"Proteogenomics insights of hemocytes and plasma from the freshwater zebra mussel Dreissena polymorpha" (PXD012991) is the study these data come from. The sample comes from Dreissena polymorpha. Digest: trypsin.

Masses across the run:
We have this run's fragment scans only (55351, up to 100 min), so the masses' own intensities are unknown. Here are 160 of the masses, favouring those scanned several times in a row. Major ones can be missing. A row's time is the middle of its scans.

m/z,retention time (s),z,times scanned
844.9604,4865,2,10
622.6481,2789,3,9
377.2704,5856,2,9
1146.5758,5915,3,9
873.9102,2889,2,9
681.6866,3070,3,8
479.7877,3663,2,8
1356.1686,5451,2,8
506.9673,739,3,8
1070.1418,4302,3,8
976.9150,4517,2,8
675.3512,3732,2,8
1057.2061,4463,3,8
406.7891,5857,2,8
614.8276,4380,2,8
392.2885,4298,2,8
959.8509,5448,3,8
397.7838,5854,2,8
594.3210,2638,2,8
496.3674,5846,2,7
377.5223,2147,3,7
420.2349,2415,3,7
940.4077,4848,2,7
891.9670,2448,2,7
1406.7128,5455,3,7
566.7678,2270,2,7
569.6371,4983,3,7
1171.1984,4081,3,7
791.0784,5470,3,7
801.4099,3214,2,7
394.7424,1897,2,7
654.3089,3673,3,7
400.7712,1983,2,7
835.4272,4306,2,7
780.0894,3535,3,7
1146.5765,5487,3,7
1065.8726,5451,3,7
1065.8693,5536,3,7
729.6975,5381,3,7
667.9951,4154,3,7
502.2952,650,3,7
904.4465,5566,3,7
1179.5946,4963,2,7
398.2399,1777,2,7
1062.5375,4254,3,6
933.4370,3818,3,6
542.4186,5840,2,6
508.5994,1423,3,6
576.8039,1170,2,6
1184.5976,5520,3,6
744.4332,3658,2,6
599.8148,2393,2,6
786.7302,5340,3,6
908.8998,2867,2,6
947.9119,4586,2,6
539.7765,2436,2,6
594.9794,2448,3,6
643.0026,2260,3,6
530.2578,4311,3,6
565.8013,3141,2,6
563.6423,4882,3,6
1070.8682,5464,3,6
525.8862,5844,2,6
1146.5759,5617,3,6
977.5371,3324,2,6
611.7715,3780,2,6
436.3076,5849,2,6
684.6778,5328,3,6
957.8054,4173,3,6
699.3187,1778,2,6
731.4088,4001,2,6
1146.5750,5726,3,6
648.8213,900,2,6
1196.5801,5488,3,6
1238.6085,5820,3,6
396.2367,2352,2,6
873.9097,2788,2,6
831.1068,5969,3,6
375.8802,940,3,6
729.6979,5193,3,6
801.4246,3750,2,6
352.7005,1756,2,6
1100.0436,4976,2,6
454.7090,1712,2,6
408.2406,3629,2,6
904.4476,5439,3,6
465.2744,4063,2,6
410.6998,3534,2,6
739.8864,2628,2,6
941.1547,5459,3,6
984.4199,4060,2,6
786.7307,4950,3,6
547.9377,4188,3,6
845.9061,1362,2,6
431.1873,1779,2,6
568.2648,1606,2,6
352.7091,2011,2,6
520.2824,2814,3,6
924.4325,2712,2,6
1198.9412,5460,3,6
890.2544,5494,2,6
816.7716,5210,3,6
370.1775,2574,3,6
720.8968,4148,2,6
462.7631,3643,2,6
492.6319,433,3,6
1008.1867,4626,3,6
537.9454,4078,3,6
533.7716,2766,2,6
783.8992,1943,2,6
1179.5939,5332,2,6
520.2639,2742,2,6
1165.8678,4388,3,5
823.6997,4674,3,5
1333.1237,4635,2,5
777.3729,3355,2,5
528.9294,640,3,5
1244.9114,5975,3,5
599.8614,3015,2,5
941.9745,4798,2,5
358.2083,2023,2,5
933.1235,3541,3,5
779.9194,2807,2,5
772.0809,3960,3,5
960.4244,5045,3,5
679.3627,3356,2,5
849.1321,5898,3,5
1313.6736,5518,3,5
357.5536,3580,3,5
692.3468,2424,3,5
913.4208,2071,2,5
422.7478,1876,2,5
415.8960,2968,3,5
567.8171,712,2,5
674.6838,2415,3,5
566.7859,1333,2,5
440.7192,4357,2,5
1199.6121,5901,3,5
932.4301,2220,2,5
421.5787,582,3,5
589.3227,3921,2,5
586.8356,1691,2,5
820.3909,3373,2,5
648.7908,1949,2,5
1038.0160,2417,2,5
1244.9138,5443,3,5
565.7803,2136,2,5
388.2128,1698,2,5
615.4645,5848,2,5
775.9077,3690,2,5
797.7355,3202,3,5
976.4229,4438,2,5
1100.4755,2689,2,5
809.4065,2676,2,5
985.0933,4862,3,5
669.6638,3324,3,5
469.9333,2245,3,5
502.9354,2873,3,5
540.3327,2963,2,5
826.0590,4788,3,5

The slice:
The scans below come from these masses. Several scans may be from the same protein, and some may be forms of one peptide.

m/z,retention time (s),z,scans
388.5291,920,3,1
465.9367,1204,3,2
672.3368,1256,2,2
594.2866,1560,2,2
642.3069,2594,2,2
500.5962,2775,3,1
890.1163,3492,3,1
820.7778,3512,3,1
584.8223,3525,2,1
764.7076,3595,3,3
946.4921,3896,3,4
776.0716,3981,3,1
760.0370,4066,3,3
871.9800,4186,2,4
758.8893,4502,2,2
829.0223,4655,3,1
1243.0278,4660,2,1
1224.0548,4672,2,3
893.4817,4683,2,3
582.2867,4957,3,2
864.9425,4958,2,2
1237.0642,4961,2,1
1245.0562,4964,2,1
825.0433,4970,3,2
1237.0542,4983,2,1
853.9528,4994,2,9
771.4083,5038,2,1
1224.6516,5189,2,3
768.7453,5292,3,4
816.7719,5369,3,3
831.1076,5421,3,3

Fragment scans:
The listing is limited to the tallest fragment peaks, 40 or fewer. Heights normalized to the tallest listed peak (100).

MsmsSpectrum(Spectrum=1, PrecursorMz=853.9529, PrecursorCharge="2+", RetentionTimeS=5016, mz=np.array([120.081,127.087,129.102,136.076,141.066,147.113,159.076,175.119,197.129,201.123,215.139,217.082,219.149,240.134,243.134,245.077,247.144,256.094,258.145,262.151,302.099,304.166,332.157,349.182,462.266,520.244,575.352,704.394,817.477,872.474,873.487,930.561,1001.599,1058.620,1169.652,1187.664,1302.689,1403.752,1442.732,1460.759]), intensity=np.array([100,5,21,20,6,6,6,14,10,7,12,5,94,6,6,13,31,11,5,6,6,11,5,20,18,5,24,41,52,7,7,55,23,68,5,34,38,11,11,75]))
Peak identities: 120.081 -> imm. F, 141.066 -> internal GT-H2O, 159.076 -> internal GT, 175.119 -> y(1), 201.123 -> internal LS, 215.139 -> internal IE-CO, 217.082 -> internal TD, 219.149 -> a(2), 240.134 -> internal VGT-H2O, 243.134 -> internal IE, 245.077 -> internal DE, 247.144 -> b(2), 258.145 -> internal VGT, 262.151 -> y(2), 302.099 -> internal DEG, 304.166 -> b(3), 332.157 -> y(3)-NH3, 349.182 -> y(3), 462.266 -> y(4), 520.244 -> b(5), 575.352 -> y(5), 704.394 -> y(6), 817.477 -> y(7), 930.561 -> y(8), 1001.599 -> y(9), 1058.620 -> y(10), 1169.652 -> y(11)-H2O, 1187.664 -> y(11), 1302.689 -> y(12), 1460.759 -> y(14)
Shortlist:
#1 FVGTDEGALIEILSSR, probability 99%

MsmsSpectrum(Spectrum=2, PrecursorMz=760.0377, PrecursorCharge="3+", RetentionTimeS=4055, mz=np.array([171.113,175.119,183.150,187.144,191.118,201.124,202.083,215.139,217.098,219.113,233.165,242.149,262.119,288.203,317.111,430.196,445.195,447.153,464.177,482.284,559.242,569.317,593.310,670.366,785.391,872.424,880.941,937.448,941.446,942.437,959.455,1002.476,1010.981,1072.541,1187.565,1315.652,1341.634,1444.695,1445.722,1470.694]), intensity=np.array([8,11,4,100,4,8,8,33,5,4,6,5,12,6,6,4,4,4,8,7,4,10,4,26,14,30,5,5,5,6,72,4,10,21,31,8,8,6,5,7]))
Peak identities: none made
Shortlist: no reliable match

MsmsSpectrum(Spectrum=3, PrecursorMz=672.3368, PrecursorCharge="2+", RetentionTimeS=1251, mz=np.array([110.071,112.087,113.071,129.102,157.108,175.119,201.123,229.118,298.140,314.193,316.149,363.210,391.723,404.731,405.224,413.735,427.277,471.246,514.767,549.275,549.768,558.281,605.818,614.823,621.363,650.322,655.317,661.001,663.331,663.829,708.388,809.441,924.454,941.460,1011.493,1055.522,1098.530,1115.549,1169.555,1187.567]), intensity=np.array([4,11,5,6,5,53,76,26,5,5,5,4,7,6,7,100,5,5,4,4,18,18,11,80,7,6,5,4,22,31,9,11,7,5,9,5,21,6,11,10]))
Peak identities: 110.071 -> imm. H, 112.087 -> imm. R-NH3, 157.108 -> y(1)-H2O, 175.119 -> y(1), 201.123 -> a(2), 229.118 -> b(2), 298.140 -> b(3)-H2O, 314.193 -> y(2)-NH3, 316.149 -> b(3), 363.210 -> y(6)++, 404.731 -> y(7)-H2O++, 405.224 -> y(7)-NH3++, 413.735 -> y(7)++, 427.277 -> y(3)-NH3, 471.246 -> y(8)++, 514.767 -> y(9)++, 549.275 -> y(10)-H2O++, 549.768 -> y(10)-NH3++, 558.281 -> y(10)++, 605.818 -> y(11)-H2O++, 614.823 -> y(11)++, 621.363 -> y(5)-NH3, 663.331 -> p-H2O++, 663.829 -> p-NH3++, 708.388 -> y(6)-NH3, 809.441 -> y(7)-NH3, 924.454 -> y(8)-NH3, 1011.493 -> y(9)-NH3, 1098.530 -> y(10)-NH3, 1115.549 -> y(10), 1169.555 -> b(11)
Shortlist:
#1 DISSDTSGHLRR, probability 99%

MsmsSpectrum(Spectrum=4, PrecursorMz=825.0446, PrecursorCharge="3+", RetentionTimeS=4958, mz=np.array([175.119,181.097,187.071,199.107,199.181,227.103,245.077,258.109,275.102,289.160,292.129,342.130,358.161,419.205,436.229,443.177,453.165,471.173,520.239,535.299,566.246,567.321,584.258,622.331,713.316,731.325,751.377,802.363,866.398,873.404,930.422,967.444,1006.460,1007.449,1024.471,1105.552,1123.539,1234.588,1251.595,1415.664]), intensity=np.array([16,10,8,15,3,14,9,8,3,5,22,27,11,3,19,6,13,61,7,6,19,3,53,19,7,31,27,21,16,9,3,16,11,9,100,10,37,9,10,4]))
Peak identities: 175.119 -> y(1), 187.071 -> internal AD, 199.107 -> a(2), 227.103 -> b(2), 245.077 -> internal DE, 258.109 -> internal AGE, 289.160 -> y(2), 292.129 -> internal YQ, 342.130 -> b(3), 358.161 -> internal DEL, 419.205 -> y(3)-NH3, 436.229 -> y(3), 443.177 -> a(4), 453.165 -> b(4)-H2O, 471.173 -> b(4), 520.239 -> internal EYQV, 535.299 -> y(4), 566.246 -> b(5)-H2O, 584.258 -> b(5), 622.331 -> y(5), 713.316 -> b(6)-H2O, 731.325 -> b(6), 751.377 -> y(6), 802.363 -> b(7), 866.398 -> y(7), 873.404 -> b(8), 930.422 -> b(9), 967.444 -> y(8), 1006.460 -> y(9)-H2O, 1007.449 -> y(9)-NH3, 1024.471 -> y(9), 1123.539 -> y(10), 1251.595 -> y(11)
Shortlist:
#1 (+26.02)-EADELFAAGEYQVGTDESVFNR, probability 90%

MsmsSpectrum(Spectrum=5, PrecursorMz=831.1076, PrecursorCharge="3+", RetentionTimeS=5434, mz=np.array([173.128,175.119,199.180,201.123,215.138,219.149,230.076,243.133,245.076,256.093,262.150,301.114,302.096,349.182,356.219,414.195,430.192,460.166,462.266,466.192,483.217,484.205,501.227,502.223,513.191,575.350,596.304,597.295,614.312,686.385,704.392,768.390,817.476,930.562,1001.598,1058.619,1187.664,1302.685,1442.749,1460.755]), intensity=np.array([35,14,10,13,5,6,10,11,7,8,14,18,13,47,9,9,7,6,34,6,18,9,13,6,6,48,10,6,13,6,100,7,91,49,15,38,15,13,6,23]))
Compared with scan 1, the neutral mass is about 784.41 Da heavier. The peaks in common include scan 1's y(6), y(7), y(8), y(9), y(10), y(11), y(12) and y(14).
Peak identities: 173.128 -> a(2), 175.119 -> y(1), 201.123 -> b(2), 215.138 -> internal IE-CO, 230.076 -> internal ND, 243.133 -> internal IE, 245.076 -> internal DE, 262.150 -> y(2), 301.114 -> internal NDA, 302.096 -> internal DEG, 349.182 -> y(3), 356.219 -> internal LIE, 414.195 -> internal INDA, 430.192 -> b(4), 462.266 -> y(4), 483.217 -> b(5)-H2O, 484.205 -> b(5)-NH3, 501.227 -> b(5), 575.350 -> y(5), 596.304 -> b(6)-H2O, 614.312 -> b(6), 686.385 -> y(6)-H2O, 704.392 -> y(6), 768.390 -> b(7)-NH3, 817.476 -> y(7), 930.562 -> y(8), 1001.598 -> y(9), 1058.619 -> y(10), 1187.664 -> y(11), 1302.685 -> y(12), 1442.749 -> y(14)-H2O, 1460.755 -> y(14)
Shortlist:
#1 SINDAIK(+43.01)FVGTDEGALIEILSSR, probability 90%

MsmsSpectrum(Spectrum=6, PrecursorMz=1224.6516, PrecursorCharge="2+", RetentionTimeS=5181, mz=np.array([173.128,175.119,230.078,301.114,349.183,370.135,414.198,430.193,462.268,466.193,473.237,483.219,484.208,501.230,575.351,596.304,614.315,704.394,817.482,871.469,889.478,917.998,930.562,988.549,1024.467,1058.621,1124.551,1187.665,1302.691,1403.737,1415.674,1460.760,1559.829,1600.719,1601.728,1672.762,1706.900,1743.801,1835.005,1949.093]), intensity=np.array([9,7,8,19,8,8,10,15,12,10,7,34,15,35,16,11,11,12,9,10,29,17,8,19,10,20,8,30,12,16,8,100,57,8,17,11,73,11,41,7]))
Relative to scan 5, this peptide measures about 43.01 Da lighter. Shared peaks include that scan's y(5), y(6), y(7), y(8), y(10), y(11), y(12) and y(14).
Peak identities: 173.128 -> a(2), 175.119 -> y(1), 230.078 -> internal ND, 301.114 -> internal NDA, 349.183 -> y(3), 414.198 -> internal INDA, 430.193 -> b(4), 462.268 -> y(4), 473.237 -> a(5), 483.219 -> b(5)-H2O, 484.208 -> b(5)-NH3, 501.230 -> b(5), 575.351 -> y(5), 596.304 -> b(6)-H2O, 614.315 -> b(6), 704.394 -> y(6), 817.482 -> y(7), 871.469 -> b(8)-H2O, 889.478 -> b(8), 917.998 -> y(17)++, 930.562 -> y(8), 988.549 -> b(9), 1058.621 -> y(10), 1187.665 -> y(11), 1302.691 -> y(12), 1403.737 -> y(13), 1460.760 -> y(14), 1559.829 -> y(15), 1706.900 -> y(16), 1835.005 -> y(17)
Shortlist:
#1 SINDAIKFVGTDEGALIEILSSR, probability 99%

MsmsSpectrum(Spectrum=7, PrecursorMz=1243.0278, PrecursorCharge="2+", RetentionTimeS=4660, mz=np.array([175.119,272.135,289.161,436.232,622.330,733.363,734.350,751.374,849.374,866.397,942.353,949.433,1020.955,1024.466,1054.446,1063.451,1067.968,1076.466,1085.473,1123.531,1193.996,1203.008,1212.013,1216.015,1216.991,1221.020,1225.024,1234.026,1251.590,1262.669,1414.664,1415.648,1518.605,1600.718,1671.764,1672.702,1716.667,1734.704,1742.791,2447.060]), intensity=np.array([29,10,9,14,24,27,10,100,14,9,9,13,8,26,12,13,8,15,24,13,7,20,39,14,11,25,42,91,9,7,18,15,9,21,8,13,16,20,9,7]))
Relative to scan 4, this peptide measures about 11.93 Da heavier. The peaks in common include that scan's y(2), y(3), y(5), y(6), y(7), y(9), y(10) and y(11). Moved by the same mass: scan 4's b(9) to 942.353.
Peak identities: 175.119 -> y(1), 272.135 -> y(2)-NH3, 289.161 -> y(2), 436.232 -> y(3), 622.330 -> y(5), 733.363 -> y(6)-H2O, 734.350 -> y(6)-NH3, 751.374 -> y(6), 849.374 -> y(7)-NH3, 866.397 -> y(7), 942.353 -> b(9), 949.433 -> y(8)-H2O, 1024.466 -> y(9), 1076.466 -> y(19)-H2O++, 1085.473 -> y(19)++, 1123.531 -> y(10), 1234.026 -> p-H2O++, 1251.590 -> y(11), 1414.664 -> y(12), 1518.605 -> b(14), 1600.718 -> y(14), 1671.764 -> y(15), 1716.667 -> b(16)-H2O, 1734.704 -> b(16), 1742.791 -> y(16)
Shortlist:
#1 EADELFAAGEYQVGTDESVFNR + a calcium ion in place of two protons (+37.947 Da) (site open), probability 90%

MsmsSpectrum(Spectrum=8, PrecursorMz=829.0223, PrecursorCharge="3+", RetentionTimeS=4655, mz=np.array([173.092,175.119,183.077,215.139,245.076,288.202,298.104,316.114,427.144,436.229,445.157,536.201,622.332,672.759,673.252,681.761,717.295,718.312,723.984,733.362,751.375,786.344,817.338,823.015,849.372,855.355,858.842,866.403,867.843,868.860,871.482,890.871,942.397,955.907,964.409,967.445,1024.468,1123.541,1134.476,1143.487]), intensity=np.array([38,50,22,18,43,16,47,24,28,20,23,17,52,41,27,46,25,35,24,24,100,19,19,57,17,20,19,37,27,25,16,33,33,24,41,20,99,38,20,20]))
The same neutral mass as scan 7, in a different charge state and at about the same time. A modification may sit on another residue here, which would move the fragments between the two sites. The peaks in common include scan 7's y(1), y(3), y(5), y(6), y(7), y(9) and y(10).
Peak identities: 173.092 -> a(2), 175.119 -> y(1), 183.077 -> b(2)-H2O, 245.076 -> internal DE, 298.104 -> b(3)-H2O, 316.114 -> b(3), 427.144 -> b(4)-H2O, 436.229 -> y(3), 445.157 -> b(4), 622.332 -> y(5), 723.984 -> y(19)+++, 733.362 -> y(6)-H2O, 751.375 -> y(6), 823.015 -> p-H2O+++, 849.372 -> y(7)-NH3, 855.355 -> y(15)++, 866.403 -> y(7), 890.871 -> y(16)++, 955.907 -> y(17)-NH3++, 964.409 -> y(17)++, 967.445 -> y(8), 1024.468 -> y(9), 1123.541 -> y(10), 1134.476 -> y(20)-NH3++
Shortlist:
#1 EADELFAAGEYQVGTDESVFNR and a potassium ion in place of a proton (+37.956 Da), position not fixed by the fragments, probability 90%

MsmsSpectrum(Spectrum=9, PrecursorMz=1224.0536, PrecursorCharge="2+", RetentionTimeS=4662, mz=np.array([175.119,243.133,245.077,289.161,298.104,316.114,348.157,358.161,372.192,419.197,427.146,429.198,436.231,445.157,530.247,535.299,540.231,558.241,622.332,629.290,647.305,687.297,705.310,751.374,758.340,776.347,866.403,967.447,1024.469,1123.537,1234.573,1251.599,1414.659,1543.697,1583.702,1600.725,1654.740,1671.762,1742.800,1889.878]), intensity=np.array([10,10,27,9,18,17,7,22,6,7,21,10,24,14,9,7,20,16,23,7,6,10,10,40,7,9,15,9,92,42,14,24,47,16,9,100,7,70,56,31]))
Against scan 4, this peptide measures about 26.02 Da lighter. Recurring here: scan 4's y(4), y(5), y(6), y(7), y(8), y(9), y(10) and y(11). Moved by the same mass: that scan's b(3) to 316.114, b(4) to 445.157, b(5) to 558.241, b(6) to 705.310, b(7) to 776.347.
Peak identities: 175.119 -> y(1), 243.133 -> internal EL, 245.077 -> internal DE, 289.161 -> y(2), 298.104 -> b(3)-H2O, 316.114 -> b(3), 358.161 -> internal DEL, 427.146 -> b(4)-H2O, 429.198 -> internal ADEL, 436.231 -> y(3), 445.157 -> b(4), 530.247 -> a(5), 535.299 -> y(4), 540.231 -> b(5)-H2O, 558.241 -> b(5), 622.332 -> y(5), 687.297 -> b(6)-H2O, 705.310 -> b(6), 751.374 -> y(6), 758.340 -> b(7)-H2O, 776.347 -> b(7), 866.403 -> y(7), 967.447 -> y(8), 1024.469 -> y(9), 1123.537 -> y(10), 1234.573 -> y(11)-NH3, 1251.599 -> y(11), 1414.659 -> y(12), 1543.697 -> y(13), 1583.702 -> y(14)-NH3, 1600.725 -> y(14), 1654.740 -> y(15)-NH3, 1671.762 -> y(15), 1742.800 -> y(16), 1889.878 -> y(17)
Shortlist:
#1 EADELFAAGEYQVGTDESVFNR, probability 99%

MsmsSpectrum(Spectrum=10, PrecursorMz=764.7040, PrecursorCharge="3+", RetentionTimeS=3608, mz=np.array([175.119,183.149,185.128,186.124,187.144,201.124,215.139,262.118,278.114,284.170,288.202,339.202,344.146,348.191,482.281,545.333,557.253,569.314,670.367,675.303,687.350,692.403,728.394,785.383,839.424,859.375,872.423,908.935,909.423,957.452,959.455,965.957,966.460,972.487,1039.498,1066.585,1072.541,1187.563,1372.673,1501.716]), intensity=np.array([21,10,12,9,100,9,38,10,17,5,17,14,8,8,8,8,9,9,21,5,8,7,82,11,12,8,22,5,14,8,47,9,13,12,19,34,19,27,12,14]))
Peak identities: 175.119 -> y(1), 187.144 -> a(2), 201.124 -> internal IS, 215.139 -> b(2), 262.118 -> internal FN, 288.202 -> y(2), 482.281 -> y(4), 569.314 -> y(5), 670.367 -> y(6), 785.383 -> y(7), 872.423 -> y(8), 908.935 -> y(16)++, 957.452 -> y(17)-NH3++, 959.455 -> y(9), 965.957 -> y(17)++, 966.460 -> y(17)++ isotope, 1039.498 -> y(18)++, 1072.541 -> y(10), 1187.563 -> y(11), 1372.673 -> y(12), 1501.716 -> y(13)
Shortlist:
#1 TLFNSDIEK(+57.02)DISSDTSGHLR, probability 85%

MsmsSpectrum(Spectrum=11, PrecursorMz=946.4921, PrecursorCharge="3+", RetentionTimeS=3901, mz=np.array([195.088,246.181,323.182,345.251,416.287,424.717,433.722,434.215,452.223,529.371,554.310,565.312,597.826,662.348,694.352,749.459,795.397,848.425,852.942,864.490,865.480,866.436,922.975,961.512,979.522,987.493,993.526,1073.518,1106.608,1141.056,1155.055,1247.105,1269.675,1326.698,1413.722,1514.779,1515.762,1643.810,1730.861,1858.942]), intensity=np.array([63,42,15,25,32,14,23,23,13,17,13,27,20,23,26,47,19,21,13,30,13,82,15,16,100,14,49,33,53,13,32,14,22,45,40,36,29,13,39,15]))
Peak identities: 195.088 -> b(2), 246.181 -> y(2), 323.182 -> b(3), 345.251 -> y(3), 416.287 -> y(4), 424.717 -> b(8)-H2O++, 433.722 -> b(8)++, 434.215 -> b(4)-H2O, 452.223 -> b(4), 529.371 -> y(5), 554.310 -> b(10)++, 565.312 -> b(5), 597.826 -> b(11)++, 662.348 -> b(12)++, 694.352 -> b(6), 749.459 -> y(7), 795.397 -> b(7), 848.425 -> b(8)-H2O, 864.490 -> y(8), 866.436 -> b(8), 922.975 -> b(17)++, 961.512 -> b(9)-H2O, 979.522 -> b(9), 987.493 -> b(18)++, 993.526 -> y(9), 1073.518 -> b(20)++, 1106.608 -> y(10), 1155.055 -> b(21)++, 1247.105 -> b(23)++, 1269.675 -> y(11), 1326.698 -> y(12), 1413.722 -> y(13), 1514.779 -> y(14), 1643.810 -> y(15), 1730.861 -> y(16), 1858.942 -> y(17)
Shortlist:
#1 HGKEIETAIKSETSGYLEDGYLAVVK, probability 99%

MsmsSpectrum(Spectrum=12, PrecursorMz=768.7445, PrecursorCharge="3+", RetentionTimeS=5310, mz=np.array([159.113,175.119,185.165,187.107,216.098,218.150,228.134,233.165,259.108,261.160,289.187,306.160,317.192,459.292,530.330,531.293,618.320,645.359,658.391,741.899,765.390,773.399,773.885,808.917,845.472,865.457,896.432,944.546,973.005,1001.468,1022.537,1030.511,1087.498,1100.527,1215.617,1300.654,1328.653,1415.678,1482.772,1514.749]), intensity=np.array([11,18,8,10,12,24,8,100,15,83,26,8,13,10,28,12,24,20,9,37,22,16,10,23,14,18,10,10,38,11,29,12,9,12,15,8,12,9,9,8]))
Peak identities: 159.113 -> internal VS-CO, 187.107 -> internal VS, 216.098 -> internal SQ, 218.150 -> y(2), 233.165 -> a(2), 261.160 -> b(2), 289.187 -> y(3), 459.292 -> y(5), 530.330 -> y(6), 645.359 -> y(7), 773.399 -> y(16)++, 808.917 -> y(17)++, 845.472 -> y(9), 865.457 -> y(18)++, 944.546 -> y(10), 973.005 -> y(20)++, 1022.537 -> y(21)++
Shortlist:
#1 FLVSQLAAGRSDDVTVDAGLAAK, probability 99%

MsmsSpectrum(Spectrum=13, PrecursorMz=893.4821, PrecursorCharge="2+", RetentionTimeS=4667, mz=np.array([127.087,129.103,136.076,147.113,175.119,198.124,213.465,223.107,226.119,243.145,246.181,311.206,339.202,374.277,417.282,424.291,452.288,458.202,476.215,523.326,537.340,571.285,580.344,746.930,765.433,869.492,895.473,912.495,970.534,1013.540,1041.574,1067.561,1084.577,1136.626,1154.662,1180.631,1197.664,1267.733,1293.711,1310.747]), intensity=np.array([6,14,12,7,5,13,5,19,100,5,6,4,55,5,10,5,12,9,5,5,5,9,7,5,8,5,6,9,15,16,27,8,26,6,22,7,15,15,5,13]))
Peak identities: 129.103 -> y(1)-H2O, 136.076 -> imm. Y, 147.113 -> y(1), 223.107 -> a(2), 246.181 -> y(2), 339.202 -> internal PQL, 417.282 -> y(3), 452.288 -> internal PQLL, 458.202 -> b(4)-H2O, 476.215 -> b(4), 523.326 -> internal PQLLA, 571.285 -> b(5)-H2O, 580.344 -> y(4), 765.433 -> y(6), 895.473 -> y(7)-NH3, 912.495 -> y(7), 1013.540 -> y(8), 1067.561 -> y(9)-NH3, 1084.577 -> y(9), 1180.631 -> y(10)-NH3, 1197.664 -> y(10), 1293.711 -> y(11)-NH3, 1310.747 -> y(11)
Shortlist:
#1 SYPQLLATFNAYK(+43.01)VK, probability 80%

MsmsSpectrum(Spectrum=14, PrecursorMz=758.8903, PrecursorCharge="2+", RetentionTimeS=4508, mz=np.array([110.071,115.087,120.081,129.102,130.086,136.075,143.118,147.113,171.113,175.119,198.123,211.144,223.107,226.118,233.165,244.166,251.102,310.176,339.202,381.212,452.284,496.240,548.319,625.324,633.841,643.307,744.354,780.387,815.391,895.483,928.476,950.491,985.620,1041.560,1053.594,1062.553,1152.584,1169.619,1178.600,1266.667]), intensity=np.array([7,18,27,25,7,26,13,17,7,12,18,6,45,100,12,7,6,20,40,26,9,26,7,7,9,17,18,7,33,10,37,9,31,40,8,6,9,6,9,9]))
Peak identities: 120.081 -> imm. F, 129.102 -> y(1)-H2O, 130.086 -> y(1)-NH3, 136.075 -> imm. Y, 147.113 -> y(1), 198.123 -> internal PQ-CO, 223.107 -> a(2), 226.118 -> internal PQ, 251.102 -> b(2), 310.176 -> y(2), 339.202 -> internal PQL, 381.212 -> y(3), 452.284 -> internal PQLL, 496.240 -> y(4), 625.324 -> y(11)-NH3++, 633.841 -> y(11)++, 643.307 -> y(5), 744.354 -> y(6), 815.391 -> y(7), 928.476 -> y(8), 1041.560 -> y(9), 1152.584 -> y(10)-NH3, 1169.619 -> y(10), 1266.667 -> y(11)
Shortlist:
#1 SYPQLLATFN(+0.98)AYK, probability 99%

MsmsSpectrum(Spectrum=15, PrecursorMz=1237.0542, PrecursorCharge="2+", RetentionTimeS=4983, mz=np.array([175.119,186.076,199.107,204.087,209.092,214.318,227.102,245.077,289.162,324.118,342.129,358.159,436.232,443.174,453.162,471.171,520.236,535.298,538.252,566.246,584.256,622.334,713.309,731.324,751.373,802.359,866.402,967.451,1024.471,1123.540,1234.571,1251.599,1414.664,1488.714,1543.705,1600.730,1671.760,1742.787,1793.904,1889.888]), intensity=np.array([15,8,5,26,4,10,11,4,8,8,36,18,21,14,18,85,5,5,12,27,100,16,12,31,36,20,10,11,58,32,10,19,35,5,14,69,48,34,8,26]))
Same neutral mass as scan 4, in a different charge state and at about the same time. Shared peaks include scan 4's y(4), y(5), y(6), y(7), y(8), y(9), y(10) and y(11).
Peak identities: 175.119 -> y(1), 199.107 -> a(2), 209.092 -> b(2)-H2O, 227.102 -> b(2), 245.077 -> internal DE, 289.162 -> y(2), 324.118 -> b(3)-H2O, 342.129 -> b(3), 358.159 -> internal DEL, 436.232 -> y(3), 453.162 -> b(4)-H2O, 471.171 -> b(4), 535.298 -> y(4), 566.246 -> b(5)-H2O, 584.256 -> b(5), 622.334 -> y(5), 713.309 -> b(6)-H2O, 731.324 -> b(6), 751.373 -> y(6), 802.359 -> b(7), 866.402 -> y(7), 967.451 -> y(8), 1024.471 -> y(9), 1123.540 -> y(10), 1234.571 -> y(11)-NH3, 1251.599 -> y(11), 1414.664 -> y(12), 1543.705 -> y(13), 1600.730 -> y(14), 1671.760 -> y(15), 1742.787 -> y(16), 1889.888 -> y(17)
Shortlist:
#1 (+26.02)-EADELFAAGEYQVGTDESVFNR, probability 85%

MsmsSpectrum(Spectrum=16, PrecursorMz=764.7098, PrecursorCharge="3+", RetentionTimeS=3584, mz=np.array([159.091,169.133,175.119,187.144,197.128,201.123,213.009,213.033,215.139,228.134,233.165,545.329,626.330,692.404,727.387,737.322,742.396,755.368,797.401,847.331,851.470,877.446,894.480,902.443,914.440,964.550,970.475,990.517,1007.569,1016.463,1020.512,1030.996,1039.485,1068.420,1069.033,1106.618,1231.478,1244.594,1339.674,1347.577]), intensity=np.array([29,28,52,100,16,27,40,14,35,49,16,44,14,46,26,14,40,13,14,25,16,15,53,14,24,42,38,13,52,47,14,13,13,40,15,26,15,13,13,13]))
Peak identities: 175.119 -> y(1), 187.144 -> a(2), 197.128 -> b(2)-H2O, 215.139 -> b(2), 626.330 -> y(5), 727.387 -> y(6), 902.443 -> b(8)-H2O, 1016.463 -> y(9), 1030.996 -> y(18)-NH3++, 1039.485 -> y(18)++, 1244.594 -> y(11)
Shortlist:
#1 TLFNSDIEKDISSDTSGH(+57.02)LR, probability 35%

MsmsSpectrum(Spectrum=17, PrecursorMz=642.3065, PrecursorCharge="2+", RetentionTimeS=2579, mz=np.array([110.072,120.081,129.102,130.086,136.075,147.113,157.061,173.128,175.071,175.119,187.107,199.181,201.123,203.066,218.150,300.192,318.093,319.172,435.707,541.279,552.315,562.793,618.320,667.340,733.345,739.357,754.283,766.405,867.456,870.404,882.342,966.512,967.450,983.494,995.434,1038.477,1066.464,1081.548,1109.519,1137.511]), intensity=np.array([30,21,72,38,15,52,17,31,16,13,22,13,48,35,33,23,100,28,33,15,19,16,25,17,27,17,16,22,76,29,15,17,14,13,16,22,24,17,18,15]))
Peak identities: 129.102 -> y(1)-H2O, 130.086 -> y(1)-NH3, 147.113 -> y(1), 175.071 -> a(2), 201.123 -> y(2)-NH3, 203.066 -> b(2), 218.150 -> y(2), 300.192 -> internal VTV, 318.093 -> b(3), 541.279 -> y(11)++, 667.340 -> y(7), 754.283 -> b(7), 766.405 -> y(8), 867.456 -> y(9), 882.342 -> b(9), 966.512 -> y(10), 995.434 -> b(10), 1038.477 -> a(11), 1066.464 -> b(11), 1081.548 -> y(11), 1137.511 -> b(12)
Shortlist:
#1 SDDVTVDAGLAAK + a sodium ion in place of a proton (+21.982 Da) (site open), probability 90%

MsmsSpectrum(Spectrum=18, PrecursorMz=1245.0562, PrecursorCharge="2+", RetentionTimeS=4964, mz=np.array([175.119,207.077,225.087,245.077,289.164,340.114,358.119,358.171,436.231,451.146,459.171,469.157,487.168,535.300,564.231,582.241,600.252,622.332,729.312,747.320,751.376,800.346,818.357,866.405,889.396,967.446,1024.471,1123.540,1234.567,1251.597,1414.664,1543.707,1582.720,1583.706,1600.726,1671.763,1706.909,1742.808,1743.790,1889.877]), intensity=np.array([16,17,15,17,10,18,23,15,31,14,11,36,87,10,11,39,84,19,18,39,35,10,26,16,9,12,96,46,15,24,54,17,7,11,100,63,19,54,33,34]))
Relative to scan 9, this peptide measures about 42.01 Da heavier. The peaks in common include that scan's y(10), y(11), y(12), y(13), y(14), y(15), y(16) and y(17). Moved by the same mass: scan 9's b(4) to 487.168, b(5) to 600.252, b(6) to 747.320, b(7) to 818.357.
Peak identities: 175.119 -> y(1), 225.087 -> b(2)-H2O, 245.077 -> internal DE, 289.164 -> y(2), 340.114 -> b(3)-H2O, 436.231 -> y(3), 459.171 -> a(4), 469.157 -> b(4)-H2O, 487.168 -> b(4), 535.300 -> y(4), 582.241 -> b(5)-H2O, 600.252 -> b(5), 622.332 -> y(5), 729.312 -> b(6)-H2O, 747.320 -> b(6), 751.376 -> y(6), 800.346 -> b(7)-H2O, 818.357 -> b(7), 866.405 -> y(7), 889.396 -> b(8), 967.446 -> y(8), 1024.471 -> y(9), 1123.540 -> y(10), 1234.567 -> y(11)-NH3, 1251.597 -> y(11), 1414.664 -> y(12), 1543.707 -> y(13), 1582.720 -> y(14)-H2O, 1583.706 -> y(14)-NH3, 1600.726 -> y(14), 1671.763 -> y(15), 1742.808 -> y(16), 1889.877 -> y(17)
Shortlist:
#1 (+42.01)-EADELFAAGEYQVGTDESVFNR, probability 75%

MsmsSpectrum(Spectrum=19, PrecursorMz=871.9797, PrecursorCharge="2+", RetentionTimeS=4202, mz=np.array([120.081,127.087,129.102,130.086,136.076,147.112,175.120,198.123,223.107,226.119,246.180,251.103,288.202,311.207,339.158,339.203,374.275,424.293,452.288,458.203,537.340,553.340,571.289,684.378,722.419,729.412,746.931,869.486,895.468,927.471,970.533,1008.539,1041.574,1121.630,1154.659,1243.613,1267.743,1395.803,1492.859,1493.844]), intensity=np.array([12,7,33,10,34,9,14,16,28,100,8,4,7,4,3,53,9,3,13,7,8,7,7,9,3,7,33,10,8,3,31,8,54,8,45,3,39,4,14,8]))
Against scan 14, this peptide measures about 226.18 Da heavier. Recurring here: scan 14's b(2) and y(1). Moved by the same mass: that scan's y(4) to 722.419 (y(6) here), y(5) to 869.486 (y(7) here), y(6) to 970.533 (y(8) here), y(7) to 1041.574 (y(9) here), y(8) to 1154.659 (y(10) here).
Peak identities: 120.081 -> imm. F, 129.102 -> y(1)-H2O, 130.086 -> y(1)-NH3, 136.076 -> imm. Y, 147.112 -> y(1), 198.123 -> internal PQ-CO, 223.107 -> a(2), 226.119 -> internal PQ, 246.180 -> y(2), 251.103 -> b(2), 339.203 -> internal PQL, 374.275 -> y(3), 452.288 -> internal PQLL, 458.203 -> b(4)-H2O, 537.340 -> y(4), 571.289 -> b(5)-H2O, 684.378 -> b(6)-H2O, 722.419 -> y(6), 746.931 -> y(13)++, 869.486 -> y(7), 970.533 -> y(8), 1041.574 -> y(9), 1154.659 -> y(10), 1267.743 -> y(11), 1395.803 -> y(12), 1492.859 -> y(13)
Shortlist:
#1 SYPQLLATFNAYKVK, probability 99%

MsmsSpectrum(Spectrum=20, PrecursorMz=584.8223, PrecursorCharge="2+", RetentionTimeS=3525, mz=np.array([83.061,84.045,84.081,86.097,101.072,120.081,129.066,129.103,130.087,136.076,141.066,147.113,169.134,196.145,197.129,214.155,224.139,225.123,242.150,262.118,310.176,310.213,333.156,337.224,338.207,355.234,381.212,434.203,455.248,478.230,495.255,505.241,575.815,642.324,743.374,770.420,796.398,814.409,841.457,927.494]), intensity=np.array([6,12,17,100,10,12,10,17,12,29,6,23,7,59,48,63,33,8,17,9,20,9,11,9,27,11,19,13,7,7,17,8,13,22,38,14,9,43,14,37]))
Relative to scan 14, the neutral mass is about 348.14 Da lighter. The peaks in common include that scan's y(1), y(2) and y(3).
Peak identities: 84.045 -> imm. Q-NH3, 84.081 -> imm. K-NH3, 86.097 -> imm. L/I, 101.072 -> a(1), 120.081 -> imm. F, 129.103 -> y(1)-H2O, 130.087 -> y(1)-NH3, 136.076 -> imm. Y, 147.113 -> y(1), 214.155 -> a(2), 224.139 -> b(2)-H2O, 225.123 -> b(2)-NH3, 242.150 -> b(2), 262.118 -> internal FN, 310.176 -> y(2), 333.156 -> internal FNA, 337.224 -> b(3)-H2O, 338.207 -> b(3)-NH3, 355.234 -> b(3), 381.212 -> y(3), 434.203 -> internal ATFN, 455.248 -> y(8)-H2O++, 478.230 -> y(4)-NH3, 495.255 -> y(4), 575.815 -> p-H2O++, 642.324 -> y(5), 743.374 -> y(6), 770.420 -> b(7)-H2O, 796.398 -> y(7)-H2O, 814.409 -> y(7), 841.457 -> b(8)-H2O, 927.494 -> y(8)
Shortlist:
#1 QLLATFNAYK, probability 99%

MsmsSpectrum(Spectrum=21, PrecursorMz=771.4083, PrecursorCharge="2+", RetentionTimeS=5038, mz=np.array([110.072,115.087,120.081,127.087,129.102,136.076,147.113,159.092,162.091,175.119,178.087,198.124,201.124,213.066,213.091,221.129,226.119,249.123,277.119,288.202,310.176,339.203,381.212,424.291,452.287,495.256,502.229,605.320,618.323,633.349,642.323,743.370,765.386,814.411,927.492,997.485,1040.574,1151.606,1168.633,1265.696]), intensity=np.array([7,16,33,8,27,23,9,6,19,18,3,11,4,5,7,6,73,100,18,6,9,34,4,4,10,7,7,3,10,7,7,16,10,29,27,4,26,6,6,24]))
Against scan 14, the neutral mass is about 25.04 Da heavier. The peaks in common include scan 14's y(1), y(2) and y(3).
Peak identities: 120.081 -> imm. F, 129.102 -> y(1)-H2O, 136.076 -> imm. Y, 147.113 -> y(1), 198.124 -> internal PQ-CO, 226.119 -> internal PQ, 249.123 -> a(2), 277.119 -> b(2), 310.176 -> y(2), 339.203 -> internal PQL, 381.212 -> y(3), 452.287 -> internal PQLL, 495.256 -> y(4), 502.229 -> b(4), 633.349 -> y(11)++, 642.323 -> y(5), 743.370 -> y(6), 814.411 -> y(7), 927.492 -> y(8), 1040.574 -> y(9), 1151.606 -> y(10)-NH3, 1168.633 -> y(10), 1265.696 -> y(11)
Shortlist:
#1 (+26.02)-SYPQLLATFNAYK, probability 80%

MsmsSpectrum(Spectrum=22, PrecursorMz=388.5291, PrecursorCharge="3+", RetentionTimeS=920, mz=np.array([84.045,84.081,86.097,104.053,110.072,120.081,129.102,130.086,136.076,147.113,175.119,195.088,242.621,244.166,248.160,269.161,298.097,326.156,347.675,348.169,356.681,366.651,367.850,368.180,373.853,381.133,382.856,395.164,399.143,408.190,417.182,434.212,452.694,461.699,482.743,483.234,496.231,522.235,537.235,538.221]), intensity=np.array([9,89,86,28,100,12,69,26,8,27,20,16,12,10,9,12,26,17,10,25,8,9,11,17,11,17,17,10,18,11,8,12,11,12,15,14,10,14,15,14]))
Peak identities: 84.045 -> imm. E-H2O, 84.081 -> imm. K-NH3, 86.097 -> imm. L/I, 110.072 -> imm. H, 129.102 -> y(1)-H2O, 130.086 -> y(1)-NH3, 147.113 -> y(1), 195.088 -> b(2), 347.675 -> y(6)-H2O++, 348.169 -> y(6)-NH3++, 356.681 -> y(6)++, 366.651 -> b(6)++, 382.856 -> p-NH3+++, 434.212 -> b(4)-H2O, 452.694 -> b(8)++, 538.221 -> internal KEIE(+37.95)
Shortlist:
#1 HGKEIETAIK, carrying a calcium ion in place of two protons (+37.947 Da) at an undetermined site, probability 90%

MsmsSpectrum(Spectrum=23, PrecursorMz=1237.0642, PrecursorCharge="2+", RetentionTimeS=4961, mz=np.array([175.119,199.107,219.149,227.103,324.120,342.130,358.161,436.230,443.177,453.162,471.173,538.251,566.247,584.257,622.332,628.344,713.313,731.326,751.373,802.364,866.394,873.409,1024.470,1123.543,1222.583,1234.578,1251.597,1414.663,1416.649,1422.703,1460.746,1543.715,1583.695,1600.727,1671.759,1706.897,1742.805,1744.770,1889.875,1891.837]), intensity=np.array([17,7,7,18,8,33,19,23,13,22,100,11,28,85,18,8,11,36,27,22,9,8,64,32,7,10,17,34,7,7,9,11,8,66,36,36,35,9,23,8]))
The same neutral mass as scan 4, at another charge and at about the same time. Recurring here: that scan's y(1), y(3), y(5), y(6), y(7), y(9), y(10) and y(11).
Peak identities: 175.119 -> y(1), 199.107 -> a(2), 227.103 -> b(2), 324.120 -> b(3)-H2O, 342.130 -> b(3), 358.161 -> internal DEL, 436.230 -> y(3), 443.177 -> a(4), 453.162 -> b(4)-H2O, 471.173 -> b(4), 566.247 -> b(5)-H2O, 584.257 -> b(5), 622.332 -> y(5), 713.313 -> b(6)-H2O, 731.326 -> b(6), 751.373 -> y(6), 802.364 -> b(7), 866.394 -> y(7), 873.409 -> b(8), 1024.470 -> y(9), 1123.543 -> y(10), 1234.578 -> y(11)-NH3, 1251.597 -> y(11), 1414.663 -> y(12), 1543.715 -> y(13), 1583.695 -> y(14)-NH3, 1600.727 -> y(14), 1671.759 -> y(15), 1742.805 -> y(16), 1889.875 -> y(17)
Shortlist:
#1 (+26.02)-EADELFAAGEYQVGTDESVFNR, probability 90%

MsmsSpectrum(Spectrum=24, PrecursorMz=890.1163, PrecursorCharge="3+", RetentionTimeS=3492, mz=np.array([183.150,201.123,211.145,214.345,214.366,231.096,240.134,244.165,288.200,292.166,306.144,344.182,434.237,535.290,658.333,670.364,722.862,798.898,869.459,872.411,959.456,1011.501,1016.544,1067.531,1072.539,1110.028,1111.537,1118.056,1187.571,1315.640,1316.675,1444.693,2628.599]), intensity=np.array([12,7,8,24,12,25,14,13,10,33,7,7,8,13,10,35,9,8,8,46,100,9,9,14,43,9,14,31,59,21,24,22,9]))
Compared with scan 10, this peptide measures about 376.24 Da heavier. The peaks in common include that scan's y(2), y(6), y(8), y(9), y(10) and y(11).
Peak identities: 201.123 -> internal IS, 288.200 -> y(2), 292.166 -> internal YK, 306.144 -> b(3), 434.237 -> b(4), 535.290 -> b(5), 658.333 -> y(12)++, 670.364 -> y(6), 722.862 -> y(13)++, 798.898 -> b(14)++, 872.411 -> y(8), 959.456 -> y(9), 1067.531 -> y(19)++, 1072.539 -> y(10), 1111.537 -> b(10), 1118.056 -> y(20)++, 1187.571 -> y(11), 1315.640 -> y(12), 1444.693 -> y(13)
Shortlist:
#1 AAYKTLFNSDIEKDISSDTSGHLR, probability 99%

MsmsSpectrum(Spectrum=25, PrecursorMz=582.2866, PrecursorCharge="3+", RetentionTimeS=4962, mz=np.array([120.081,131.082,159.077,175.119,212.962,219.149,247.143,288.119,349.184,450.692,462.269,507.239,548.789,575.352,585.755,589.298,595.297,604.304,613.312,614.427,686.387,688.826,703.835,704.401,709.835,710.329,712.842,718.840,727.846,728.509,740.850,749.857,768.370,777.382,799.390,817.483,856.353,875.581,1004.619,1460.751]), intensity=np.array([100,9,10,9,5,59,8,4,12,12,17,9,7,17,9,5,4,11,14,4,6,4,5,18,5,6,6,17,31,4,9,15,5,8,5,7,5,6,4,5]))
Against scan 1, this peptide measures about 37.95 Da heavier. Shared peaks include scan 1's b(2), y(1), y(3), y(4), y(5), y(6) and y(7).
Peak identities: 120.081 -> imm. F, 131.082 -> internal GT-CO, 159.077 -> internal GT, 175.119 -> y(1), 219.149 -> a(2), 247.143 -> b(2), 349.184 -> y(3), 462.269 -> y(4), 575.352 -> y(5), 604.304 -> y(11)-H2O++, 613.312 -> y(11)++, 686.387 -> y(6)-H2O, 704.401 -> y(6), 712.842 -> y(13)-NH3++, 740.850 -> y(14)-H2O++, 749.857 -> y(14)++, 799.390 -> y(15)++, 817.483 -> y(7)
Shortlist:
#1 FVGTDEGALIEILSSR, carrying a calcium ion in place of two protons (+37.947 Da) at an undetermined site, probability 90%

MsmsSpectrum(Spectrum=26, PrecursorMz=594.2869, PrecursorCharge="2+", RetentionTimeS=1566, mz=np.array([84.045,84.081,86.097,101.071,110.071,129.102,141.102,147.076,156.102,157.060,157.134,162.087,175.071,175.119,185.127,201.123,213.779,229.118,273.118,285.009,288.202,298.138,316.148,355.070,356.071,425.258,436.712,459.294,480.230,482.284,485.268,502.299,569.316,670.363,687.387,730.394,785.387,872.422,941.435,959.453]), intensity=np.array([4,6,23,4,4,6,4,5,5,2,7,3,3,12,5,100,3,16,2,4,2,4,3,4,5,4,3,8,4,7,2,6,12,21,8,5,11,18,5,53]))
Against scan 3, the neutral mass is about 156.10 Da lighter. Recurring here: that scan's b(2), b(3) and y(1). Moved by the same mass, divided by the ion's charge: scan 3's y(9)++ to 436.712 (y(8)++ here), y(10) to 959.453 (y(9) here), y(10)++ to 480.230 (y(9)++ here).
Peak identities: 86.097 -> imm. L/I, 110.071 -> imm. H, 147.076 -> internal SS-CO, 157.060 -> internal SS-H2O, 175.071 -> internal SS, 175.119 -> y(1), 201.123 -> a(2), 229.118 -> b(2), 288.202 -> y(2), 298.138 -> b(3)-H2O, 316.148 -> b(3), 425.258 -> y(3), 436.712 -> y(8)++, 480.230 -> y(9)++, 482.284 -> y(4), 569.316 -> y(5), 670.363 -> y(6), 785.387 -> y(7), 872.422 -> y(8), 941.435 -> y(9)-H2O, 959.453 -> y(9)
Shortlist:
#1 DISSDTSGHLR, probability 99%

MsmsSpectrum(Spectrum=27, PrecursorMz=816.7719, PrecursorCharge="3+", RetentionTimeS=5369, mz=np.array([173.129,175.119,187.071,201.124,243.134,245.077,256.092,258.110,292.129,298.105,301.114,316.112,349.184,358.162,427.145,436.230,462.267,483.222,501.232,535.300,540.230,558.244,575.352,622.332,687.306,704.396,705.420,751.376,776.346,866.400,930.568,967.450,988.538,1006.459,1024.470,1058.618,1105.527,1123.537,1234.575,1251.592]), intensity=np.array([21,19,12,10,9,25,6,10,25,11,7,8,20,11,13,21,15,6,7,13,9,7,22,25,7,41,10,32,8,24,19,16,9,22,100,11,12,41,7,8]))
The same neutral mass as scan 6, at another charge, but 3 min later. Shared peaks include scan 6's b(9), y(1), y(3), y(4), y(5), y(6), y(8) and y(10).
Peak identities: 173.129 -> a(2), 175.119 -> y(1), 187.071 -> internal DA, 201.124 -> b(2), 243.134 -> internal IE, 245.077 -> internal DE, 258.110 -> internal EGA, 301.114 -> internal NDA, 349.184 -> y(3), 462.267 -> y(4), 483.222 -> b(5)-H2O, 501.232 -> b(5), 575.352 -> y(5), 704.396 -> y(6), 930.568 -> y(8), 988.538 -> b(9), 1058.618 -> y(10)
Shortlist:
#1 SINDAIKFVGTDEGALIEILSSR, probability 90%

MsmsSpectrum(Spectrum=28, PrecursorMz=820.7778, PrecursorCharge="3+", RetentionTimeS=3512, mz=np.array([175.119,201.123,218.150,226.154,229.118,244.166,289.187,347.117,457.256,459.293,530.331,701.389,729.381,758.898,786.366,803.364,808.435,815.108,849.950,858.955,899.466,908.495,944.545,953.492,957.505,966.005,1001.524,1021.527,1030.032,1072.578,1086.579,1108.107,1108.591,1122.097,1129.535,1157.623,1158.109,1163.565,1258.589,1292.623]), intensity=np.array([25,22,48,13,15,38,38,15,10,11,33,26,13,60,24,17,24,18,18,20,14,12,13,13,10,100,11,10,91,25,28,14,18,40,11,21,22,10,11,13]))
Compared with scan 12, the neutral mass is about 156.10 Da heavier. The peaks in common include that scan's y(2), y(3), y(5), y(6) and y(10).
Peak identities: 201.123 -> y(2)-NH3, 218.150 -> y(2), 289.187 -> y(3), 459.293 -> y(5), 530.331 -> y(6), 701.389 -> b(13)++, 758.898 -> b(14)++, 808.435 -> b(15)++, 815.108 -> p-NH3+++, 849.950 -> b(16)-H2O++, 858.955 -> b(16)++, 908.495 -> b(17)++, 944.545 -> y(10), 966.005 -> b(18)++, 1001.524 -> b(19)++, 1021.527 -> b(20)-NH3++, 1030.032 -> b(20)++, 1086.579 -> b(21)++, 1122.097 -> b(22)++, 1157.623 -> b(23)++
Shortlist:
#1 RFLVSQLAAGRSDDVTVDAGLAAK, probability 90%

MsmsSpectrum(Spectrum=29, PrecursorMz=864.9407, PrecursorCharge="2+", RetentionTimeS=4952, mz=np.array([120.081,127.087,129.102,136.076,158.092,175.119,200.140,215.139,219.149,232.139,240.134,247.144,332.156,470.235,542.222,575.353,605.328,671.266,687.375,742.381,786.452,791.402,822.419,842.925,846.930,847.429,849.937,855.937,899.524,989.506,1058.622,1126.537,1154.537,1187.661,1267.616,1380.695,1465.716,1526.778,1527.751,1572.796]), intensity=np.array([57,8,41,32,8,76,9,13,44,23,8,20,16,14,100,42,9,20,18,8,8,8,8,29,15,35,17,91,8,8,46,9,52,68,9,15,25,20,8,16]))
Against scan 1, this peptide measures about 21.98 Da heavier. Recurring here: that scan's b(2), y(1), y(5), y(10) and y(11). Shifted by that mass: scan 1's b(5) to 542.222.
Peak identities: 120.081 -> imm. F, 158.092 -> y(1)-NH3, 175.119 -> y(1), 219.149 -> a(2), 247.144 -> b(2), 332.156 -> y(3)-NH3, 542.222 -> b(5), 575.353 -> y(5), 671.266 -> b(6), 791.402 -> y(15)++, 855.937 -> p-H2O++, 1058.622 -> y(10), 1126.537 -> a(11), 1154.537 -> b(11), 1187.661 -> y(11), 1267.616 -> b(12), 1380.695 -> b(13), 1465.716 -> y(14)-NH3
Shortlist:
#1 FVGTDEGALIEILSSR plus a sodium ion in place of a proton (+21.982 Da), site not determined, probability 90%

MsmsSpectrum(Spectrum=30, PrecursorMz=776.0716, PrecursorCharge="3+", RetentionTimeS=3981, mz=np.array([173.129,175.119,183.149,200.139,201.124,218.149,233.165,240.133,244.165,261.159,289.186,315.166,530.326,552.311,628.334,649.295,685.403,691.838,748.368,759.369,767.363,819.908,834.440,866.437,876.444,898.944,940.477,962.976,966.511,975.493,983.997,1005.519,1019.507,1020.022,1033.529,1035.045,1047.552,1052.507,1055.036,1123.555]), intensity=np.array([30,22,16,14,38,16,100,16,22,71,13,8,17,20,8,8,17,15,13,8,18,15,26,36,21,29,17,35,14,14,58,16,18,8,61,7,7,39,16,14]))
Peak identities: 200.139 -> y(2)-H2O, 201.124 -> y(2)-NH3, 218.149 -> y(2), 233.165 -> a(2), 261.159 -> b(2), 289.186 -> y(3), 315.166 -> internal VSQ, 530.326 -> y(6), 628.334 -> y(7)-NH3, 691.838 -> b(13)++, 819.908 -> y(17)++, 876.444 -> y(18)++, 898.944 -> b(17)++, 940.477 -> y(19)++, 962.976 -> b(19)++, 975.493 -> y(20)-NH3++, 983.997 -> y(20)++, 1019.507 -> b(20)++, 1033.529 -> y(21)++, 1055.036 -> b(21)++
Shortlist:
#1 FLVSQLAAGRSDDVTVDAGLAAK plus a sodium ion in place of a proton (+21.982 Da), site not determined, probability 40%

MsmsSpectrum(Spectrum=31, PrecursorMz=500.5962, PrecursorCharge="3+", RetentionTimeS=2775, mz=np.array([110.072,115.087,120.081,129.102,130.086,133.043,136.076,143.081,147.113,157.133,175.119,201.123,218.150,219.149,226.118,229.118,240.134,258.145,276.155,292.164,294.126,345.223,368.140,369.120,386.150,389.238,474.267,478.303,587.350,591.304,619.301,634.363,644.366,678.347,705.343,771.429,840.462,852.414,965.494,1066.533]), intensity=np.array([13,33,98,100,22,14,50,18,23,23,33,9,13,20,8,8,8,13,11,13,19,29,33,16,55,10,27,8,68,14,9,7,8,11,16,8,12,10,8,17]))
Peak identities: 115.087 -> a(2), 120.081 -> imm. F, 129.102 -> y(1)-H2O, 130.086 -> y(1)-NH3, 136.076 -> imm. Y, 143.081 -> b(2), 147.113 -> y(1), 258.145 -> y(2)-H2O, 276.155 -> y(2), 389.238 -> y(3), 591.304 -> y(5), 705.343 -> y(6), 852.414 -> y(7), 965.494 -> y(8), 1066.533 -> y(9)
Shortlist:
#1 AAYKTLFNSDIEK, probability 99%

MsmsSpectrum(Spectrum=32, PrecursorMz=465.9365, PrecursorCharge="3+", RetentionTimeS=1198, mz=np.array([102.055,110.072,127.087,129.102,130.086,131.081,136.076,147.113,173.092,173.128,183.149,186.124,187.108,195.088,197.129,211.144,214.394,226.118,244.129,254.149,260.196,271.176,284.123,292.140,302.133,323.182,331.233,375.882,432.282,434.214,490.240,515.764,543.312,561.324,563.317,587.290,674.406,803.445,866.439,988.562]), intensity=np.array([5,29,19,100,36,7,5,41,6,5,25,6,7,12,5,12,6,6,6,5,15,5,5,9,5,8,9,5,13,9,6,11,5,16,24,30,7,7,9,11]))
Peak identities: 102.055 -> imm. E, 110.072 -> imm. H, 127.087 -> b(2)-H2O++, 129.102 -> y(1)-H2O, 130.086 -> y(1)-NH3, 147.113 -> y(1), 173.092 -> internal TA, 186.124 -> internal GK, 195.088 -> internal HG, 254.149 -> b(2)-NH3, 260.196 -> y(2), 271.176 -> b(2), 284.123 -> internal ETA-H2O, 302.133 -> internal ETA, 323.182 -> internal HGK, 331.233 -> y(3), 375.882 -> y(10)+++, 432.282 -> y(4), 543.312 -> y(5)-H2O, 561.324 -> y(5), 563.317 -> y(10)++, 674.406 -> y(6), 803.445 -> y(7), 988.562 -> y(9)
Shortlist:
#1 VK(+43.01)HGKEIETAIK, probability 80%
#2 (+43.01)-VKHGKEIETAIK, probability 10%

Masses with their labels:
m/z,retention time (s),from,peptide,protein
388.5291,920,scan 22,HGKEIETAIK with a calcium ion in place of two protons (+37.947 Da) (unlocalised),Annexin (A0A9D4R6A9)
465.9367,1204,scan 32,VK(+43.01)HGKEIETAIK (site uncertain),Annexin (A0A9D4R6A9)
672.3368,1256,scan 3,DISSDTSGHLRR,Annexin (A0A9D4R6A9)
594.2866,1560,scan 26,DISSDTSGHLR,Annexin (A0A9D4R6A9)
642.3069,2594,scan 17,SDDVTVDAGLAAK with a sodium ion in place of a proton (+21.982 Da) (unlocalised),Annexin (A0A9D4R6A9)
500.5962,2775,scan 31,AAYKTLFNSDIEK,Annexin (A0A9D4R6A9)
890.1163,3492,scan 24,AAYKTLFNSDIEKDISSDTSGHLR,Annexin (A0A9D4R6A9)
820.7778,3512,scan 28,RFLVSQLAAGRSDDVTVDAGLAAK,Annexin (A0A9D4R6A9)
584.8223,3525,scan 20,QLLATFNAYK,Annexin (A0A9D4R6A9)
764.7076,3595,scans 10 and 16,TLFNSDIEK(+57.02)DISSDTSGHLR,Annexin (A0A9D4R6A9)
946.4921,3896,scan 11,HGKEIETAIKSETSGYLEDGYLAVVK,Annexin (A0A9D4R6A9)
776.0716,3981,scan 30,FLVSQLAAGRSDDVTVDAGLAAK with a sodium ion in place of a proton (+21.982 Da) (unlocalised) (only a guess),"Annexin (A0A9D4R6A9), if the peptide is right"
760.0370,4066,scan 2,unlabelled,-
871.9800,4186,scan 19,SYPQLLATFNAYKVK,Annexin (A0A9D4R6A9)
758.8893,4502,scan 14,SYPQLLATFN(+0.98)AYK,Annexin (A0A9D4R6A9)
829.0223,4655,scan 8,"EADELFAAGEYQVGTDESVFNR, carrying a potassium ion in place of a proton (+37.956 Da) at an undetermined site",Annexin (A0A9D4R6A9)
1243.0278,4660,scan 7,EADELFAAGEYQVGTDESVFNR + a calcium ion in place of two protons (+37.947 Da) (site open),Annexin (A0A9D4R6A9)
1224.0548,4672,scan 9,EADELFAAGEYQVGTDESVFNR,Annexin (A0A9D4R6A9)
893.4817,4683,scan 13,SYPQLLATFNAYK(+43.01)VK (uncertain),"Annexin (A0A9D4R6A9), if the peptide is right"
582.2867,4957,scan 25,FVGTDEGALIEILSSR + a calcium ion in place of two protons (+37.947 Da) (site open),Annexin (A0A9D4R6A9)
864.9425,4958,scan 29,"FVGTDEGALIEILSSR plus a sodium ion in place of a proton (+21.982 Da), site not determined",Annexin (A0A9D4R6A9)
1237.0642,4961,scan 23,(+26.02)-EADELFAAGEYQVGTDESVFNR,Annexin (A0A9D4R6A9)
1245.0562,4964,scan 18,(+42.01)-EADELFAAGEYQVGTDESVFNR (uncertain),"Annexin (A0A9D4R6A9), if the peptide is right"
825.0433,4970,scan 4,(+26.02)-EADELFAAGEYQVGTDESVFNR,Annexin (A0A9D4R6A9)
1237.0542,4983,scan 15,(+26.02)-EADELFAAGEYQVGTDESVFNR,Annexin (A0A9D4R6A9)
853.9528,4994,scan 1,FVGTDEGALIEILSSR,Annexin (A0A9D4R6A9)
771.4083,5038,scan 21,(+26.02)-SYPQLLATFNAYK (uncertain),"Annexin (A0A9D4R6A9), if the peptide is right"
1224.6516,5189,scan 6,SINDAIKFVGTDEGALIEILSSR,Annexin (A0A9D4R6A9)
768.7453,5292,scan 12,FLVSQLAAGRSDDVTVDAGLAAK,Annexin (A0A9D4R6A9)
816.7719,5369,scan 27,SINDAIKFVGTDEGALIEILSSR,Annexin (A0A9D4R6A9)
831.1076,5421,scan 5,SINDAIK(+43.01)FVGTDEGALIEILSSR,Annexin (A0A9D4R6A9)

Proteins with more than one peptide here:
- Scans 1, 3, 4, 5, 6, 7, 8, 9, 10, 11, 12, 14, 15, 17, 19, 20, 22, 23, 24, 25, 26, 27, 28, 29, 31 and 32: 17 peptides of Annexin (DPMN_098065, A0A9D4R6A9). These scans cover residues 104-126, 136-205 and 211-251 of its 328 residues. Scans 13, 16, 18, 21 and 30 may belong here too.